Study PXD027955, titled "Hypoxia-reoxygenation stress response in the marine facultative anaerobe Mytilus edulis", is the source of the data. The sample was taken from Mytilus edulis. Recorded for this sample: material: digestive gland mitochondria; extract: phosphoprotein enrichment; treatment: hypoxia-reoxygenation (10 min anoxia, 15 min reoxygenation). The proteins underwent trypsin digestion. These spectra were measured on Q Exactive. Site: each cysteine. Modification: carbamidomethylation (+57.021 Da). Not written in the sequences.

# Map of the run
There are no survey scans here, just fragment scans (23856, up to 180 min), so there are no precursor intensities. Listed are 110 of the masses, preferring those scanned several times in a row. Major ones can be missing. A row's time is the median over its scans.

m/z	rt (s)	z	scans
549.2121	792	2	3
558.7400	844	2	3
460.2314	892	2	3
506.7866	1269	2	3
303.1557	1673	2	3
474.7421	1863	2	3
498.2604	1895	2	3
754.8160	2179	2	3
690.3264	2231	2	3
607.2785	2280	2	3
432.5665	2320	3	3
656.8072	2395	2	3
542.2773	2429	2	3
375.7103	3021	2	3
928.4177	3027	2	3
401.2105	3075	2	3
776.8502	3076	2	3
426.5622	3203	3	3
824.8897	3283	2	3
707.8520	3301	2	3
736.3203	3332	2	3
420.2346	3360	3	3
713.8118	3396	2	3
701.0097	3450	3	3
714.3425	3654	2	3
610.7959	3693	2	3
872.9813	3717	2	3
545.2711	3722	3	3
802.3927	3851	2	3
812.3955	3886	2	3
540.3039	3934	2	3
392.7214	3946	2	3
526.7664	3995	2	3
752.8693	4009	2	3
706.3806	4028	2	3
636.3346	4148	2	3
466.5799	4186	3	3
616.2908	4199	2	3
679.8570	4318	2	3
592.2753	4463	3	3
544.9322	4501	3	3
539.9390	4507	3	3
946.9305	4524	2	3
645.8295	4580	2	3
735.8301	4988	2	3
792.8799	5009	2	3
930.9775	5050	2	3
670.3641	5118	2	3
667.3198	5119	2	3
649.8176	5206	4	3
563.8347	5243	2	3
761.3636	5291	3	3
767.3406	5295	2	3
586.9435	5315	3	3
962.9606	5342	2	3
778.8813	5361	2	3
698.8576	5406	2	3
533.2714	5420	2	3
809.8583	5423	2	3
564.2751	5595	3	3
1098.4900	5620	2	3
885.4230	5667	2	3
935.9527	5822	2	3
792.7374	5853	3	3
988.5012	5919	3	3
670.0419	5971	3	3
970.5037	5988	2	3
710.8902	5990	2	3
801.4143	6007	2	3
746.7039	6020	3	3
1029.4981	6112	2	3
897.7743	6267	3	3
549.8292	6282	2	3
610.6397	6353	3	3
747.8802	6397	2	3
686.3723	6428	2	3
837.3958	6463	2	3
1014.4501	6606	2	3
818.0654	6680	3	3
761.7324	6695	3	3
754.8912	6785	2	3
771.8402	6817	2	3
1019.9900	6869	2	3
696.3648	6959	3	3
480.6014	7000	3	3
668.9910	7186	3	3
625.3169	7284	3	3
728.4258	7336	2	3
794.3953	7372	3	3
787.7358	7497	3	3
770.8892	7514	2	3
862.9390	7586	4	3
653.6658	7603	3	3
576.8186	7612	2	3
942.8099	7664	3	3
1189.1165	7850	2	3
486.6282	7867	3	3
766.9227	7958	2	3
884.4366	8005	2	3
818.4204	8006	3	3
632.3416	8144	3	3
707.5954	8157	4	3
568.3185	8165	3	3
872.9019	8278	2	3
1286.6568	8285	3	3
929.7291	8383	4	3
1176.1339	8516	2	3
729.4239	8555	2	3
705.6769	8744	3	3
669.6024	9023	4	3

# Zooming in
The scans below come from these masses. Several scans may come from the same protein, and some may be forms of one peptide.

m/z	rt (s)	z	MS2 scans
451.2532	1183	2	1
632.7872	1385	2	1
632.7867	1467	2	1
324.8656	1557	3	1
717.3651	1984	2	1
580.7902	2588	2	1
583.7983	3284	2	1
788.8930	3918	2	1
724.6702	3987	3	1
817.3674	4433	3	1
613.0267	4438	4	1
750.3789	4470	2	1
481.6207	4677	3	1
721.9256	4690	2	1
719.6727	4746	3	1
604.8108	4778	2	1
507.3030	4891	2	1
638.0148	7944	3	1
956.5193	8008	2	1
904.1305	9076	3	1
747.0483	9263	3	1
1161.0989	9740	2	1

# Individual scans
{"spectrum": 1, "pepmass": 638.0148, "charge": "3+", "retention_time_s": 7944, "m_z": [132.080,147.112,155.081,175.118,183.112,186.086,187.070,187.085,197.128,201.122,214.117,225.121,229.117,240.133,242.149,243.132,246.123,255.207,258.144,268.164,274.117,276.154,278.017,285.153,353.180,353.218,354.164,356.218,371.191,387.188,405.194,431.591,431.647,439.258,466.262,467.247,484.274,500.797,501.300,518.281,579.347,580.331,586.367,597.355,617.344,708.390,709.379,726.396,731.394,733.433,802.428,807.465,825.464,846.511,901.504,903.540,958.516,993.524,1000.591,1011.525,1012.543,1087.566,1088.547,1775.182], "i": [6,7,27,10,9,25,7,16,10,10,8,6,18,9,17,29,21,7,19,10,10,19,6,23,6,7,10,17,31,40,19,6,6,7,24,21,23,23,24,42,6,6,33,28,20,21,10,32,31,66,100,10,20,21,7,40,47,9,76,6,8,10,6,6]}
Peak labels: 802.428: y7, 958.516: y9, 518.281: y4, 387.188: y3-H2O, 726.396: b6, 731.394: y6, 371.191: b3, 243.132: int LE, 597.355: b5, 186.086: int AN, 466.262: b4-H2O, 285.153: int VAN, 484.274: b4, 467.247: b4-NH3, 708.390: b6-H2O, 617.344: y5, 825.464: b7, 276.154: y2, 258.144: y2-H2O, 405.194: y3, 229.117: int EV, 242.149: b2, 356.218: int LEL, 1087.566: y10, 807.465: b7-H2O, 709.379: b6-NH3, 354.164: b3-NH3, 201.122: int EV-CO, 993.524: b9-H2O, 214.117: int NV, 147.112: y1, 187.070: int EG, 901.504: y8, 353.180: b3-H2O, 579.347: b5-H2O, 580.331: b5-NH3, 1011.525: b9, 225.121: b2-NH3
Call: QLELLEVEGVANVIEEK (confidence 99%)

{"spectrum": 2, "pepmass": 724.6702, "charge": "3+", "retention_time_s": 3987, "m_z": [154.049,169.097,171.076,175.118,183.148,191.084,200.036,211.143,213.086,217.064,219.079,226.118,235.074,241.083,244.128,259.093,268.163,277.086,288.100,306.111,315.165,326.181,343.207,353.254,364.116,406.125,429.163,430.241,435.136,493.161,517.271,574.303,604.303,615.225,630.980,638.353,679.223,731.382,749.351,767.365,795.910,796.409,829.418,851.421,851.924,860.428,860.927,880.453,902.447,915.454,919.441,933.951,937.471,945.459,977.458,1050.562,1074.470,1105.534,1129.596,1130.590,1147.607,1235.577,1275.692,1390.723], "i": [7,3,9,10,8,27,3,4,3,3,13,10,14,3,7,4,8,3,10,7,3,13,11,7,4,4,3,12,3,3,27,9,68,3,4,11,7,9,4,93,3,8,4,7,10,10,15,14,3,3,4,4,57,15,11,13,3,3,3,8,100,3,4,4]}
Peak labels: 1147.607: y11, 767.365: y7, 604.303: y6, 937.471: y9, 517.271: y5, 191.084: a2, 860.927: y16^2 isotope, 945.459: y18-CH4SO^2, 880.453: y8, 235.074: int SM[Oxidation], 219.079: b2, 326.181: y3-NH3, 1050.562: y10, 430.241: y4, 977.458: y18^2, 638.353: y12^2, 343.207: y3, 860.428: y16^2, 175.118: y1, 851.924: y16-H2O^2 isotope, 288.100: b3-H2O, 574.303: y11^2, 731.382: y14^2, 183.148: int PL-CO, 268.163: int PLG, 1130.590: y11-NH3, 851.421: y16-H2O^2, 244.128: int DK, 306.111: b3, 211.143: int PL, 259.093: int EE, 1275.692: y12, 933.951: y17^2, 364.116: int SM[Oxidation]E, 749.351: y7-H2O, 406.125: int M[Oxidation]EE, 1390.723: y13, 1129.596: y11-H2O, 493.161: int SM[Oxidation]EE, 315.165: int ADK, 169.097: int PA, 217.064: int SM[Oxidation]-H2O, 277.086: int M[Oxidation]E, 241.083: int EE-H2O, 795.910: y15^2, 435.136: b4-H2O
Call: SMSM[Oxidation]EEADKPLGIYSSSPAR (confidence 99%)

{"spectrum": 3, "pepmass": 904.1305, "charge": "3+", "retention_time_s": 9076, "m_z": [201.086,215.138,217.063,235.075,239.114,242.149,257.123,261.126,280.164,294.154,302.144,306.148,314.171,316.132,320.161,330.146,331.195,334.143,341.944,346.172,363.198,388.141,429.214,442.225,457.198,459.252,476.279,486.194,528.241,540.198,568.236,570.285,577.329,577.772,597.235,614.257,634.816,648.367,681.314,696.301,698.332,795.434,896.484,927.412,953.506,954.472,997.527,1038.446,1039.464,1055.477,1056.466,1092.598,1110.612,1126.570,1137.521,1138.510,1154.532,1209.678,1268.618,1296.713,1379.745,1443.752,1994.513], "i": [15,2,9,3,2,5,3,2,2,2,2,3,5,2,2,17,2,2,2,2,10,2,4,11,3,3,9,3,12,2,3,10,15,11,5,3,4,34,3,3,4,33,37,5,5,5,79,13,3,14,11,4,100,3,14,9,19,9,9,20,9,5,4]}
Peak labels: 1110.612: y10, 997.527: y9, 896.484: y8, 648.367: y6, 795.434: y7, 1296.713: y12, 1154.532: b10, 577.329: y5, 201.086: b2, 1055.477: b9, 1137.521: b10-NH3, 1038.446: b9-NH3, 442.225: b4, 363.198: y3, 570.285: b5, 1209.678: y11, 1379.745: y13-CH4SO, 217.063: int M[Oxidation]S-H2O, 476.279: y4, 242.149: int LQ, 1443.752: y13, 927.412: b8, 314.171: b3, 1092.598: y10-H2O, 1126.570: y20-NH3^2, 257.123: int QQ, 235.075: int M[Oxidation]S, 459.252: y4-NH3, 486.194: int QQDN, 681.314: b6-NH3, 280.164: y5-H2O^2, 215.138: int IT, 316.132: int M[Oxidation]SV-H2O, 261.126: int LM[Oxidation], 320.161: int TFA, 334.143: int M[Oxidation]SV, 346.172: y3-NH3
Call: AELQQQDNQVLM[Oxidation]SVITTFATITSR (confidence 99%)

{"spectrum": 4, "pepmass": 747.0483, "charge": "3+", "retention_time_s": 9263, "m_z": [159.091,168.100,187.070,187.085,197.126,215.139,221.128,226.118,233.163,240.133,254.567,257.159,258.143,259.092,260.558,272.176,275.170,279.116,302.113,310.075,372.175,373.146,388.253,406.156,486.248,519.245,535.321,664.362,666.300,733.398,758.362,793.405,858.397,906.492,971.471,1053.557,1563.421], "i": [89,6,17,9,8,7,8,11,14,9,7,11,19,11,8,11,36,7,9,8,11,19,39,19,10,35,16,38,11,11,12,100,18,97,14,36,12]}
Peak labels: 793.405: y6, 906.492: y7, 159.091: imm. W, 388.253: y3, 664.362: y5, 275.170: y2, 1053.557: y8, 519.245: int FIEE, 406.156: int EEF, 258.143: y2-NH3, 373.146: b3, 858.397: b7, 187.070: b2, 535.321: y4, 971.471: b8, 257.159: y2-H2O, 372.175: int IEE, 259.092: int EE, 486.248: b8^2, 302.113: int DW
Call: ADWLDKELNTFIEEFLQK (confidence 99%)

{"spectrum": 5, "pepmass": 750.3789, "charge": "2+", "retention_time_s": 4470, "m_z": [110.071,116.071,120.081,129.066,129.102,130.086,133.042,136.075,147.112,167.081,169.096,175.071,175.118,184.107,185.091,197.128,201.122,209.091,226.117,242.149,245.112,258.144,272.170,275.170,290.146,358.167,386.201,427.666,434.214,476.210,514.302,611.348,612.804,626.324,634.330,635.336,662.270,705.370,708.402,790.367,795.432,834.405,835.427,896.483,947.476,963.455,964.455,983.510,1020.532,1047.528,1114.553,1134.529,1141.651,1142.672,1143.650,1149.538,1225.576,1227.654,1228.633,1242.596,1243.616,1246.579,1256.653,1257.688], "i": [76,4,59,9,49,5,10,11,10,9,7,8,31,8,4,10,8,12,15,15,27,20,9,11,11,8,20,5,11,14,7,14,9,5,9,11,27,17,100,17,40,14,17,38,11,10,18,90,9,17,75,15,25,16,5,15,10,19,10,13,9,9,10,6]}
Peak labels: 708.402: y6, 983.510: y9, 1114.553: y10, 795.432: y7, 896.483: y8, 245.112: y2, 386.201: b4, 258.144: b3, 611.348: y5, 1225.576: y11-NH3, 612.804: y11-H2O^2
Call: SGIQMSTSPPRIPE (confidence 99%)

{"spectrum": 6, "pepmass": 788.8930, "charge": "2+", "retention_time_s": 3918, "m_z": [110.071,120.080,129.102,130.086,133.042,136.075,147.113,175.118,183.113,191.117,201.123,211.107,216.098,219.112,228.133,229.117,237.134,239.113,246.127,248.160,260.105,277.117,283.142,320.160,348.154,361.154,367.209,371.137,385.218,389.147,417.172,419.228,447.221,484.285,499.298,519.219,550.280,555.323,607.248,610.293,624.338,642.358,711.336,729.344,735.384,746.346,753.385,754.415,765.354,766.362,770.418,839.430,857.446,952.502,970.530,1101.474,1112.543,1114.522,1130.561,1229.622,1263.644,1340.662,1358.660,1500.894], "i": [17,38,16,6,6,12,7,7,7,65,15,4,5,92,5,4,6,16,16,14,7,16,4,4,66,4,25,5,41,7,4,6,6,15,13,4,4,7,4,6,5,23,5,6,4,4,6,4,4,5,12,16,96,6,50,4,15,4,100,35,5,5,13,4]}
Peak labels: 1130.561: y10, 857.446: y8, 219.112: b2, 348.154: b3, 191.117: a2, 970.530: y9, 385.218: y3, 120.080: imm. F, 1229.622: y11, 367.209: y3-H2O, 642.358: y6, 110.071: imm. H, 239.113: int HT, 129.102: y1-H2O, 277.117: int FE, 839.430: y8-H2O, 201.123: int IS, 1112.543: y10-H2O, 484.285: y4, 248.160: y2, 1358.660: y12, 770.418: y7, 147.113: y1, 389.147: int EVC, 555.323: y5, 183.113: int IS-H2O, 260.105: int VC, 237.134: int VH, 447.221: b4, 133.042: imm. C(cam), 419.228: a4, 130.086: y1-NH3, 371.137: int EVC-H2O, 624.338: y6-H2O, 1340.662: y12-H2O, 216.098: int SQ, 607.248: b5, 211.107: int EV-H2O, 320.160: a3, 361.154: int CIS, 229.117: int EV
Call: AFEVCISQSAVHTK (confidence 99%)

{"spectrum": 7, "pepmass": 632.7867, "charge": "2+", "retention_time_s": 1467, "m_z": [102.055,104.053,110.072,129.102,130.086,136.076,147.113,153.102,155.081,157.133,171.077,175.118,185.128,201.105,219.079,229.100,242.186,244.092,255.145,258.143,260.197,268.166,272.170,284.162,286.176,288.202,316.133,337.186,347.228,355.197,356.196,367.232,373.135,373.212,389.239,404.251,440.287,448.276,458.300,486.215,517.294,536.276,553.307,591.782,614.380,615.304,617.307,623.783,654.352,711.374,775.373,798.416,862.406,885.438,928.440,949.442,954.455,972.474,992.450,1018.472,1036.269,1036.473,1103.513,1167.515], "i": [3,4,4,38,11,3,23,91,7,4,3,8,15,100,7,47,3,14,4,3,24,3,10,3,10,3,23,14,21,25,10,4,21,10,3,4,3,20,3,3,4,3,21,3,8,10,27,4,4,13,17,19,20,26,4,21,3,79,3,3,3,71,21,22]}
Peak labels: 201.105: a2, 972.474: y10-CH4SO, 1036.473: y10, 229.100: b2, 617.307: y5, 885.438: y9-CH4SO, 316.133: b3, 1167.515: y11, 553.307: y5-CH4SO, 1103.513: y11-CH4SO, 949.442: y9, 862.406: y8, 775.373: y7, 711.374: y7-CH4SO, 272.170: y2, 356.196: y3-NH3, 175.118: y1, 104.053: imm. M, 623.783: prec-H2O^2, 255.145: y2-NH3, 654.352: y6-CH4SO, 1018.472: y10-H2O
Call: PMSSSGTPM[Oxidation]TPR (confidence 98%)

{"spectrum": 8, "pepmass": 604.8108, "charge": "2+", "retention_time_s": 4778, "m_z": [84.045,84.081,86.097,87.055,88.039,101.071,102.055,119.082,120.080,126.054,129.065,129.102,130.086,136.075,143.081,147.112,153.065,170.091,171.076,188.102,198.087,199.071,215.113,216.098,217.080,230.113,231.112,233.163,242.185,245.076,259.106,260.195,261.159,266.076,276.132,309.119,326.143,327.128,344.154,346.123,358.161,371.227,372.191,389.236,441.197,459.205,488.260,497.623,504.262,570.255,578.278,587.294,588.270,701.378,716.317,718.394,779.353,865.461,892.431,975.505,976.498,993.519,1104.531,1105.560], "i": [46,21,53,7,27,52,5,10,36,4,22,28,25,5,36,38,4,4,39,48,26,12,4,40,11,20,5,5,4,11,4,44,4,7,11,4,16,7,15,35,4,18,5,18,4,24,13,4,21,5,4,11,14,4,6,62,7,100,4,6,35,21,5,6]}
Peak labels: 865.461: y7, 718.394: y6, 86.097: imm. L/I, 101.071: imm. Q, 188.102: a2, 84.045: imm. E-H2O, 260.195: y2, 216.098: b2, 147.112: y1, 120.080: imm. F, 346.123: int TDE, 976.498: y8-NH3, 129.102: y1-H2O, 88.039: imm. D, 198.087: b2-H2O, 130.086: y1-NH3, 459.205: int LTDE, 504.262: y4, 993.519: y8, 84.081: imm. K-NH3, 230.113: int TQ, 389.236: y3, 371.227: y3-H2O, 326.143: b3-H2O, 344.154: b3, 488.260: y8-H2O^2, 199.071: b2-NH3, 245.076: int DE, 587.294: y5-H2O, 217.080: int TD, 276.132: int QF, 87.055: a1, 327.128: b3-NH3, 975.505: y8-H2O, 102.055: imm. E, 233.163: int FL-CO, 242.185: y2-H2O, 358.161: int DEL, 701.378: y6-NH3, 261.159: int FL
Call: NTQFLTDELK (confidence 99%)

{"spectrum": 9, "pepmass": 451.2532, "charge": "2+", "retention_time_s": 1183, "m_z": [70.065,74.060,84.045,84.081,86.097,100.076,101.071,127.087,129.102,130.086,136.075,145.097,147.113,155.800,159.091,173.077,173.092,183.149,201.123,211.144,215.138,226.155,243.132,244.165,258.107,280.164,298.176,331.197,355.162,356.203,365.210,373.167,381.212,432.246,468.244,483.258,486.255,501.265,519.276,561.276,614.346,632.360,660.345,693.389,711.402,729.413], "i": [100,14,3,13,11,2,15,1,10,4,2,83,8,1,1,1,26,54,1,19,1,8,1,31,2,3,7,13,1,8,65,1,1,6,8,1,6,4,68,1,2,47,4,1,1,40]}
Peak labels: 70.065: imm. P, 145.097: a2, 519.276: y5, 365.210: y7^2, 183.149: int PL-CO, 632.360: y6, 729.413: y7, 244.165: y2, 173.092: b2, 211.144: int PL, 74.060: a1, 331.197: y3, 84.081: imm. K-NH3, 86.097: imm. L/I, 129.102: y1-H2O, 356.203: y7-H2O^2, 147.113: y1, 226.155: y2-H2O, 298.176: int PLS, 486.255: int PLSTS, 432.246: y4, 130.086: y1-NH3, 501.265: y5-H2O, 280.164: int PLS-H2O, 614.346: y6-H2O, 711.402: y7-H2O, 201.123: int LS
Call: TAPLSTSPK (confidence 99%)

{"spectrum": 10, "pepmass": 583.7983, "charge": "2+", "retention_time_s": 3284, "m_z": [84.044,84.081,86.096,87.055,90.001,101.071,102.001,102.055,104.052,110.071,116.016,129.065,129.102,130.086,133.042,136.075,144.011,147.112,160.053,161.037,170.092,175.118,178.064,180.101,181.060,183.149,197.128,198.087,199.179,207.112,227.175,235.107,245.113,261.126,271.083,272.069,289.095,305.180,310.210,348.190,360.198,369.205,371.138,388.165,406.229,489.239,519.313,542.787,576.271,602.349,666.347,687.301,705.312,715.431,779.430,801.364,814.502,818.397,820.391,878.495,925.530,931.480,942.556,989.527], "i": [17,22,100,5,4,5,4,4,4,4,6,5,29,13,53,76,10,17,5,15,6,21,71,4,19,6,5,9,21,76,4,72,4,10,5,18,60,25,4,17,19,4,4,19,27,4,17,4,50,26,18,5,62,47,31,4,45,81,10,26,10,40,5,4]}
Peak labels: 86.096: imm. L/I, 289.095: b2, 133.042: a1, 715.431: y7-CH4SO, 814.502: y8-CH4SO, 779.430: y7, 129.102: y1-H2O, 406.229: y4, 602.349: y6-CH4SO, 878.495: y8, 305.180: y3, 84.081: imm. K-NH3, 388.165: b3, 272.069: b2-NH3, 666.347: y6, 147.112: y1, 84.044: imm. Q-NH3, 519.313: y5, 130.086: y1-NH3, 942.556: y9-CH4SO, 271.083: b2-H2O, 101.071: imm. Q, 371.138: b3-NH3, 104.052: imm. M, 989.527: y9-NH3
Call: CQVLM[Oxidation]ITGTK (confidence 99%)

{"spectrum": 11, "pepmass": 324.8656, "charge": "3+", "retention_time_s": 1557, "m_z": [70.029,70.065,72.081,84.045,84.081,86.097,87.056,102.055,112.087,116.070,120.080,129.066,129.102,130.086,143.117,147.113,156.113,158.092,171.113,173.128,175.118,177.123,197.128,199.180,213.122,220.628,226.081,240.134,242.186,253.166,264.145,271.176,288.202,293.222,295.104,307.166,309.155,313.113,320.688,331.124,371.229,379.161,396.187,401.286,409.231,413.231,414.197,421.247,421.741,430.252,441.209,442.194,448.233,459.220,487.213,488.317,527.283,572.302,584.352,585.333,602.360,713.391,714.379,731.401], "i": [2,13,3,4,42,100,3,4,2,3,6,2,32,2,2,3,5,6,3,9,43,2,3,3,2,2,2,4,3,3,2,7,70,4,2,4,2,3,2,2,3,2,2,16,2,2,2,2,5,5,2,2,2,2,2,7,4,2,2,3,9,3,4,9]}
Peak labels: 86.097: imm. L/I, 288.202: y2, 175.118: y1, 84.081: imm. K-NH3, 401.286: y3, 731.401: y6, 602.360: y5, 271.176: y2-NH3, 488.317: y4, 158.092: y1-NH3, 430.252: y7^2, 421.741: y7-NH3^2, 84.045: imm. E-H2O, 102.055: imm. E, 714.379: y6-NH3, 87.056: imm. N, 313.113: int ENS-H2O, 713.391: y6-H2O, 371.229: b3, 242.186: b2, 585.333: y5-NH3, 421.247: y7-H2O^2, 572.302: b5, 331.124: int ENS, 112.087: imm. R-NH3, 584.352: y5-H2O, 459.220: int KENS
Call: LKENSLIR (confidence 99%)

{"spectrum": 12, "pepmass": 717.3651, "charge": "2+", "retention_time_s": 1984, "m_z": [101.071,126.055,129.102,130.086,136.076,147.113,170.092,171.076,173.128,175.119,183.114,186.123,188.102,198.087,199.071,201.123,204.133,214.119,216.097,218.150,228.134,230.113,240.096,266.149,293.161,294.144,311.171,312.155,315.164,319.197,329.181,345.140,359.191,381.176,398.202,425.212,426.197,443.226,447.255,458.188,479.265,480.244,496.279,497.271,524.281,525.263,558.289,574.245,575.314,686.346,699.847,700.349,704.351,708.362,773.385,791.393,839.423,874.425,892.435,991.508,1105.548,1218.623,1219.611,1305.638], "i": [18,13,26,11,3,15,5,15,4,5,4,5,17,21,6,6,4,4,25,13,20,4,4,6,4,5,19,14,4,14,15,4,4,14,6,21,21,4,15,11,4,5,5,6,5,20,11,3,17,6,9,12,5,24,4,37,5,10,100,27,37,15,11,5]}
Peak labels: 892.435: y8, 791.393: y7, 1105.548: y10, 991.508: y9, 129.102: y1-H2O, 216.097: b2, 708.362: prec-H2O^2, 198.087: b2-H2O, 426.197: b4-NH3, 425.212: b4-H2O, 525.263: b5-NH3, 228.134: int LN, 311.171: b3-H2O, 101.071: a1, 575.314: y5, 188.102: a2, 329.181: b3, 447.255: y4, 1218.623: y11, 147.113: y1, 319.197: y3, 312.155: b3-NH3, 218.150: y2, 558.289: y5-NH3, 130.086: y1-NH3, 874.425: y8-H2O, 201.123: y2-NH3, 199.071: b2-NH3, 686.346: y6-H2O, 524.281: b5-H2O, 186.123: int NV-CO, 704.351: y6, 443.226: b4, 230.113: int QT, 315.164: int SLN, 773.385: y7-H2O, 214.119: int NV, 345.140: int SEQ
Call: QSLNVTSEQQTAK (confidence 99%)

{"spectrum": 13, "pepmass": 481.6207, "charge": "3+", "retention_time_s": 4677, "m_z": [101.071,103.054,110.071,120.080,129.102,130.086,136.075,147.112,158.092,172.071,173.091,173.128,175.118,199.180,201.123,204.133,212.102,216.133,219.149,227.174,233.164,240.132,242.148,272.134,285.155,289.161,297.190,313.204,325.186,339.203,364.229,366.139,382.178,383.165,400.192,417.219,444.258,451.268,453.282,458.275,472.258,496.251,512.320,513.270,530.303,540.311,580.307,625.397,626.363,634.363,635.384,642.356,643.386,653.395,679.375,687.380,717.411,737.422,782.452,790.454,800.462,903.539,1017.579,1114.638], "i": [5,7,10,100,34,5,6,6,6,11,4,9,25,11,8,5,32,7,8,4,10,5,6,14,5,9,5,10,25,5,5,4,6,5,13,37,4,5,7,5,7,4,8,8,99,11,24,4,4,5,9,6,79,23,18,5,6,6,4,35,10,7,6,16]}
Peak labels: 120.080: imm. F, 530.303: y4, 643.386: y5, 417.219: y3, 790.454: y6, 212.102: int PN, 175.118: y1, 325.186: int PNI, 653.395: b6, 1114.638: y9, 272.134: y2-NH3, 400.192: y3-NH3, 199.180: int IL-CO, 540.311: b5, 800.462: b7, 173.128: a2, 635.384: b6-H2O, 289.161: y2, 512.320: a5, 201.123: b2, 903.539: y7, 453.282: int KPNI, 216.133: int SK, 158.092: y1-NH3, 1017.579: y8, 242.148: int LQ, 101.071: imm. Q, 625.397: a6, 782.452: b7-H2O, 626.363: y5-NH3, 227.174: int IL
Call: LSKPNIFILQNR (confidence 99%)

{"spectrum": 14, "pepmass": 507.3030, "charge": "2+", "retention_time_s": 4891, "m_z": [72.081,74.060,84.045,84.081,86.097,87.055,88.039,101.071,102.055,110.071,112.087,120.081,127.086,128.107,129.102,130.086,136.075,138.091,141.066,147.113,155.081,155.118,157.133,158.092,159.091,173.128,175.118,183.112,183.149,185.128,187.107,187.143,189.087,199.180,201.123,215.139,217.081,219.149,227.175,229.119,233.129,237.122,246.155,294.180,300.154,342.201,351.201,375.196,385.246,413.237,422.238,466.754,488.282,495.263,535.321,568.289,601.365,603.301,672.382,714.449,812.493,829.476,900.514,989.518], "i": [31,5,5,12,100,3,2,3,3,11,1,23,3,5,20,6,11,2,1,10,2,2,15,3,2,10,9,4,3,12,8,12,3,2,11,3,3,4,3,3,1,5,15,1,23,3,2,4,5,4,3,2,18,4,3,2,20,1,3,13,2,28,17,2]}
Peak labels: 86.097: imm. L/I, 829.476: y7, 300.154: b3, 601.365: y5, 488.282: y4, 900.514: y8, 246.155: y2, 157.133: a2, 714.449: y6, 185.128: b2, 201.123: int DL-CO, 175.118: y1, 84.045: imm. E-H2O, 385.246: a4, 375.196: y3, 413.237: b4, 102.055: imm. E, 229.119: int DL, 227.175: int LI, 158.092: y1-NH3, 342.201: int DLI, 88.039: imm. D, 199.180: int LI-CO, 112.087: imm. R-NH3
Call: IADLIIEAR (confidence 99%)

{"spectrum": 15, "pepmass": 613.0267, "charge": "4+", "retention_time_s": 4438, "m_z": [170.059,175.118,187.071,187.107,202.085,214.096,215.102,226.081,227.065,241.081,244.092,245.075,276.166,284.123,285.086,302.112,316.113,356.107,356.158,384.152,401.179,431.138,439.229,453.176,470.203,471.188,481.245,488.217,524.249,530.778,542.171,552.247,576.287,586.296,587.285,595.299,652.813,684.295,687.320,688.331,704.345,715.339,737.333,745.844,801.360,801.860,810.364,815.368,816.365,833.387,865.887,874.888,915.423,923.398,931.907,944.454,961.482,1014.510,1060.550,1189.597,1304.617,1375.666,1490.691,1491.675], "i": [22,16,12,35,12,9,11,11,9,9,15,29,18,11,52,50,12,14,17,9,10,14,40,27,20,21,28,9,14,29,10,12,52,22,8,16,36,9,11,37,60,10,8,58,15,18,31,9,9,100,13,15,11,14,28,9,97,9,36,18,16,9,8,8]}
Peak labels: 833.387: y6, 961.482: y7, 704.345: y5, 745.844: y12^2, 576.287: y4, 302.112: b2, 439.229: y3, 688.331: y11^2, 1060.550: y8, 652.813: y10^2, 187.107: int VS, 810.364: y13^2, 245.075: int ED, 530.778: y8^2, 931.907: y15^2, 481.245: y7^2, 586.296: y9-H2O^2, 470.203: b4-H2O, 801.860: y13-NH3^2, 276.166: y2, 1189.597: y9, 1304.617: y10, 595.299: y9^2, 175.118: y1, 874.888: y14^2, 244.092: int NE, 801.360: y13-H2O^2, 431.138: int EDAD, 923.398: y15-NH3^2, 865.887: y14-H2O^2, 187.071: int DA, 316.113: int EDA, 215.102: int DV, 687.320: y5-NH3, 226.081: int NE-H2O, 401.179: b3, 684.295: b6-NH3, 816.365: y6-NH3, 227.065: int ED-H2O, 488.217: b4, 1375.666: y11, 944.454: y7-NH3, 587.285: b5, 737.333: y12-NH3^2, 1490.691: y12
Call: WDVSVNEEDADEVKEQHYTR (confidence 99%)

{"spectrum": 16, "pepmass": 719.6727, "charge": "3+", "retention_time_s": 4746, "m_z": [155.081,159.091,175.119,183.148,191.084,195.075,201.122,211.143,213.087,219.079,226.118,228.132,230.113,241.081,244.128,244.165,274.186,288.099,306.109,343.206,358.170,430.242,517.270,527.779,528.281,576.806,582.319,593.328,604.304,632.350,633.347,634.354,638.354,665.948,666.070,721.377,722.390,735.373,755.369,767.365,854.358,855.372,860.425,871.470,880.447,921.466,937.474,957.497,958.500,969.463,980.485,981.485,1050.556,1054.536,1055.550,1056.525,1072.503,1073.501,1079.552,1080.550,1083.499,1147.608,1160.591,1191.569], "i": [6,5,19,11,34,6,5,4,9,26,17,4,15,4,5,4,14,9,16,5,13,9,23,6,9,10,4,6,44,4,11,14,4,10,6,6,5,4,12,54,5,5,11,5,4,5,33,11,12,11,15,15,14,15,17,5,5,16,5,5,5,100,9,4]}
Peak labels: 1147.608: y11, 767.365: y7, 604.304: y6, 191.084: a2, 937.474: y9, 219.079: b2, 517.270: y5, 175.119: y1, 306.109: b3, 1050.556: y10, 969.463: y18^2, 183.148: int PL-CO, 860.425: y16^2, 288.099: b3-H2O, 430.242: y4, 343.206: y3, 244.128: int DK, 722.390: y14-H2O^2, 855.372: b16-NH3^2, 638.354: y12^2, 880.447: y8, 211.143: int PL
Call: SMSMEEADKPLGIYSSSPAR picked at isotope +1 (confidence 99%)

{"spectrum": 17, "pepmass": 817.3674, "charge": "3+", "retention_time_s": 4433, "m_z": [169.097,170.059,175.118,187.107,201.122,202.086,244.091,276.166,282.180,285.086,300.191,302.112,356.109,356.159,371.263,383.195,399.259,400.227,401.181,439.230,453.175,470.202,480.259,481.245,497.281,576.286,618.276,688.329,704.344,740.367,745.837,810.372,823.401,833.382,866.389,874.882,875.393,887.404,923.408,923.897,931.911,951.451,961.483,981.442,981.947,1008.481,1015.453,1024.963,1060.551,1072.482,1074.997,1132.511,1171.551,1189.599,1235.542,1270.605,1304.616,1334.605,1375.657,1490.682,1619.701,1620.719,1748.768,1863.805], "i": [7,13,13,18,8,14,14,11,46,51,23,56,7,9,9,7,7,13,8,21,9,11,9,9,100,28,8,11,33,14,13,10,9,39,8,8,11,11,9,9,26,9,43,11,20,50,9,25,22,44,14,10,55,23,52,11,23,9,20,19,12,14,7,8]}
Peak labels: 302.112: b2, 961.483: y7, 833.382: y6, 704.344: y5, 576.286: y4, 931.911: y15^2, 1024.963: y17^2, 1304.616: y10, 1189.599: y9, 1060.551: y8, 439.230: y3, 981.947: y16^2 isotope, 1375.657: y11, 1490.682: y12, 187.107: int VS, 244.091: int NE, 745.837: y12^2, 175.118: y1, 1619.701: y13, 276.166: y2, 688.329: y11^2, 981.442: y16^2, 470.202: b4-H2O, 810.372: y13^2, 481.245: y7^2, 923.408: y15-NH3^2, 401.181: b3, 874.882: y14^2, 169.097: int VS-H2O, 1748.768: y14
Call: WDVSVNEEDADEVKEQHYTR picked at isotope +1 (confidence 99%)

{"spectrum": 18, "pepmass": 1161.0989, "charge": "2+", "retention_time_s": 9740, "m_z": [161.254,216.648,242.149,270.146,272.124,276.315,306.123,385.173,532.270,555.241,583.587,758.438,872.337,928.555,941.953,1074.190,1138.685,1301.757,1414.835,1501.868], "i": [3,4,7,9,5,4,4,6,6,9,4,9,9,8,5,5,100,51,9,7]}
Peak labels: nothing assigned
Call: no confident match

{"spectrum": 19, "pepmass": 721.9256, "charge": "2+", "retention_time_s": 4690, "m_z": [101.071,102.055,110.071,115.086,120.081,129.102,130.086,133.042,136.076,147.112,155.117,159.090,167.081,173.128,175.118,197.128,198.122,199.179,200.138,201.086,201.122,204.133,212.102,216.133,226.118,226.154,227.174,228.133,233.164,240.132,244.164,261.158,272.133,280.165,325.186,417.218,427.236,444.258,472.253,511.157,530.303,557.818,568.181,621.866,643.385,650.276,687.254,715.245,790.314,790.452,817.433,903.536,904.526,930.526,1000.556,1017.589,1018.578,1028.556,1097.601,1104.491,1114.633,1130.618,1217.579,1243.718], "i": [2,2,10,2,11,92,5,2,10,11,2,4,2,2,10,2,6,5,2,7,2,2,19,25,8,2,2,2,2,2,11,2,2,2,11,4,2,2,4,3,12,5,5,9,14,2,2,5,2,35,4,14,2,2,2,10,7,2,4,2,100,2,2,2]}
Same neutral mass as scan 13, in a different charge state and at about the same time. Recurring here: that scan's b2, y1, y3, y4, y5, y6, y7 and y9.
Peak labels: 1114.633: y9, 790.452: y6, 216.133: int SK, 212.102: int PN, 903.536: y7, 643.385: y5, 530.303: y4, 325.186: int PNI, 120.081: imm. F, 175.118: y1, 621.866: y10^2, 198.122: int SK-H2O, 199.179: int IL-CO, 557.818: y9^2, 472.253: int PNIF, 1097.601: y9-NH3, 417.218: y3, 201.122: b2, 261.158: int IF, 1000.556: y8-NH3, 200.138: int NI-CO, 227.174: int IL, 228.133: int NI, 226.154: int KP, 101.071: imm. Q, 272.133: y2-NH3, 173.128: a2, 233.164: int IF-CO
Call: LSKPNIFILQNR (confidence 99%)

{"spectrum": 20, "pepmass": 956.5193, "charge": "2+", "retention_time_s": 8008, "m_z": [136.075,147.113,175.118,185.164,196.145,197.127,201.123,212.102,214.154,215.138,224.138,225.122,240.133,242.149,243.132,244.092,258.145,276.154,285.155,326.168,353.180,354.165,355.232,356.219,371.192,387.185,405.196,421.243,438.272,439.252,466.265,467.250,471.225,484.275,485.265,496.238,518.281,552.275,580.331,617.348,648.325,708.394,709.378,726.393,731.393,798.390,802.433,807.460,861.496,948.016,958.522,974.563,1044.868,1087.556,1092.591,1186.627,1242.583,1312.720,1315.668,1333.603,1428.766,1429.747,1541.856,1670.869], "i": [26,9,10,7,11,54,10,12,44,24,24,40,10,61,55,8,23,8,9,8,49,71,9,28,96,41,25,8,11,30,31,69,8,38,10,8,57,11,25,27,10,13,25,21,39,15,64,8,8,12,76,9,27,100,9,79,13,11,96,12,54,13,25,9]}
The same neutral mass as scan 1, at another charge. Shared peaks include scan 1's y2, y3, y4, y5, y6, y7, y9 and y10.
Peak labels: 1087.556: y10, 1315.668: y12, 371.192: b3, 1186.627: y11, 958.522: y9, 354.165: b3-NH3, 467.250: b4-NH3, 802.433: y7, 242.149: b2, 518.281: y4, 243.132: int LE, 1428.766: y13, 353.180: b3-H2O, 214.154: a2, 387.185: y3-H2O, 225.122: b2-NH3, 731.393: y6, 484.275: b4, 466.265: b4-H2O, 356.219: int LEL, 617.348: y5, 1541.856: y14, 709.378: b6-NH3, 580.331: b5-NH3, 405.196: y3, 224.138: b2-H2O, 215.138: int LE-CO, 258.145: y2-H2O, 726.393: b6, 708.394: b6-H2O, 285.155: int VAN, 1670.869: y15, 147.113: y1, 1092.591: b10-H2O, 276.154: y2, 807.460: b7-H2O
Call: QLELLEVEGVANVIEEK (confidence 99%)

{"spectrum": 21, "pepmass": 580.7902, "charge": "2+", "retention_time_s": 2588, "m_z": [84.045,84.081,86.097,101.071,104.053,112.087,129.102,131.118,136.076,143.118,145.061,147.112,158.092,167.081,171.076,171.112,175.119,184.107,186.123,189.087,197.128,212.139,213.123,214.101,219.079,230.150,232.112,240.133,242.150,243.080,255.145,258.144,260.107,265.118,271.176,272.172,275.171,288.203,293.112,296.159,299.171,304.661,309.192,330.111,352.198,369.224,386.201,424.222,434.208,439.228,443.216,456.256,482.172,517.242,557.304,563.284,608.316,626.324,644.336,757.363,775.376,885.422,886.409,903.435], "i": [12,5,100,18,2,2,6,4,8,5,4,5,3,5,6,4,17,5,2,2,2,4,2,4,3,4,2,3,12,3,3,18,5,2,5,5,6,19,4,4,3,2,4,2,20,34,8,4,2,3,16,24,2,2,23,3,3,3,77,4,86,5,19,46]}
Against scan 5, this peptide measures about 339.18 Da lighter. Recurring here: that scan's b3 and b4. Shifted by that mass: that scan's y5 to 272.172 (y2 here), y6 to 369.224 (y3 here), y7 to 456.256 (y4 here), y8 to 557.304 (y5 here), y9 to 644.336 (y6 here).
Peak labels: 86.097: imm. L/I, 775.376: y7, 644.336: y6, 903.435: y8, 369.224: y3, 456.256: y4, 557.304: y5, 352.198: y3-NH3, 886.409: y8-NH3, 258.144: b3, 101.071: imm. Q, 175.119: y1, 443.216: y8-H2O^2, 242.150: int IQ, 84.045: imm. Q-NH3, 386.201: b4, 171.076: int ST-H2O, 885.422: y8-H2O, 143.118: int GI-CO, 272.172: y2, 260.107: int QM, 757.363: y7-H2O, 230.150: a3, 145.061: b2, 171.112: int GI, 158.092: y1-NH3, 240.133: b3-H2O, 255.145: y2-NH3, 299.171: int GIQ, 626.324: y6-H2O, 219.079: int MS, 439.228: y4-NH3, 517.242: b5, 232.112: int QM-CO, 189.087: int ST, 112.087: imm. R-NH3, 104.053: imm. M
Call: SGIQMSTSPPR (confidence 99%)

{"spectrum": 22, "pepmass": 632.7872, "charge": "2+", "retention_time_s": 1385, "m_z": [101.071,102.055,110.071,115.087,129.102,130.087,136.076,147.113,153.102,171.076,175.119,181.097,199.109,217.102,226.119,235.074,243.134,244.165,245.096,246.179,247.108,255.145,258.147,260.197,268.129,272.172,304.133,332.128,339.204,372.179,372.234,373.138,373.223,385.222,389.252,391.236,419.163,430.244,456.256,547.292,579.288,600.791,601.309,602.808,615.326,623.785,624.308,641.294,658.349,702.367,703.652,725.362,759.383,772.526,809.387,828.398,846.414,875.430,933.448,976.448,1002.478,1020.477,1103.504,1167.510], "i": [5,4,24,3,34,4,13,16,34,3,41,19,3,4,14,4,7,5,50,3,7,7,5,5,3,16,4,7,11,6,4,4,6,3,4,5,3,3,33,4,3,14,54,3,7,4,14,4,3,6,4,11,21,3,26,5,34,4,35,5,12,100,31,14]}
The same precursor as scan 7. A modification may sit on another residue here, which would move the fragments between the two sites. Recurring here: that scan's y1, y2 and y11.
Peak labels: 1020.477: y10, 601.309: y5, 245.096: b2, 175.119: y1, 933.448: y9, 846.414: y8, 759.383: y7, 181.097: b2-CH4SO, 272.172: y2, 1167.510: y11, 600.791: prec-CH4SO^2, 1002.478: y10-H2O, 255.145: y2-NH3, 332.128: b3, 373.223: y3, 702.367: y6, 828.398: y8-H2O, 217.102: a2, 235.074: int M[Oxidation]S, 304.133: a3, 623.785: prec-H2O^2, 268.129: b3-CH4SO, 199.109: int TP, 419.163: b4
Call: PM[Oxidation]SSSGTPMTPR (confidence 99%)

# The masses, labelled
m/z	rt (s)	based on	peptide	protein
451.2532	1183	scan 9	TAPLSTSPK	NDRG1 (A0A8S3R4N5)
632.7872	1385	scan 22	PM[Oxidation]SSSGTPMTPR	MFN2 (A0A8S3RX23)
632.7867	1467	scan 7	PMSSSGTPM[Oxidation]TPR	MFN2 (A0A8S3RX23)
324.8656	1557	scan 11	LKENSLIR	MFN2 (A0A8S3RX23)
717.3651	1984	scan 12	QSLNVTSEQQTAK	F-actin-capping protein subunit alpha (A0A8S3VLQ5)
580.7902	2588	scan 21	SGIQMSTSPPR	NDRG1 (A0A8S3R4N5)
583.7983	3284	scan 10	CQVLM[Oxidation]ITGTK	NDRG1 (A0A8S3R4N5)
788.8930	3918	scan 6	AFEVCISQSAVHTK	MFN2 (A0A8S3RX23)
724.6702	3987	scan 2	SMSM[Oxidation]EEADKPLGIYSSSPAR	NDRG1 (A0A8S3R4N5)
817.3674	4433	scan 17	WDVSVNEEDADEVKEQHYTR picked at isotope +1	MFN2 (A0A8S3RX23)
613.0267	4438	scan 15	WDVSVNEEDADEVKEQHYTR	MFN2 (A0A8S3RX23)
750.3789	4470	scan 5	SGIQMSTSPPRIPE	NDRG1 (A0A8S3R4N5)
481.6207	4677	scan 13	LSKPNIFILQNR	MFN2 (A0A8S3RX23)
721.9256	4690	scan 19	LSKPNIFILQNR	MFN2 (A0A8S3RX23)
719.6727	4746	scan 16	SMSMEEADKPLGIYSSSPAR picked at isotope +1	NDRG1 (A0A8S3R4N5)
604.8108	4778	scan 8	NTQFLTDELK	MFN2 (A0A8S3RX23)
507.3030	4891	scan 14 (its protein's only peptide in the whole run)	IADLIIEAR	Direct IAP-binding protein with low pI (A0A8S3S2K6) (rests on one peptide)
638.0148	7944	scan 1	QLELLEVEGVANVIEEK	NDRG1 (A0A8S3R4N5)
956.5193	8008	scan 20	QLELLEVEGVANVIEEK	NDRG1 (A0A8S3R4N5)
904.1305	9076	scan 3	AELQQQDNQVLM[Oxidation]SVITTFATITSR	MFN2 (A0A8S3RX23)
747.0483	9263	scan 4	ADWLDKELNTFIEEFLQK	MFN2 (A0A8S3RX23)
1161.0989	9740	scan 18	unknown	-

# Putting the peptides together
- Scans 1, 2, 5, 9, 10, 16, 20 and 21: 6 peptides of NDRG1 (MEDL_17547, A0A8S3R4N5). These scans cover residues 234-243, 265-281 and 324-366 of its 366 residues.
- Scans 3, 4, 6, 7, 8, 11, 13, 15, 17, 19 and 22: 8 peptides of MFN2 (MEDL_27245, A0A8S3RX23). These scans cover residues 188-195, 250-291, 345-358, 517-552 and 677-694 of its 756 residues.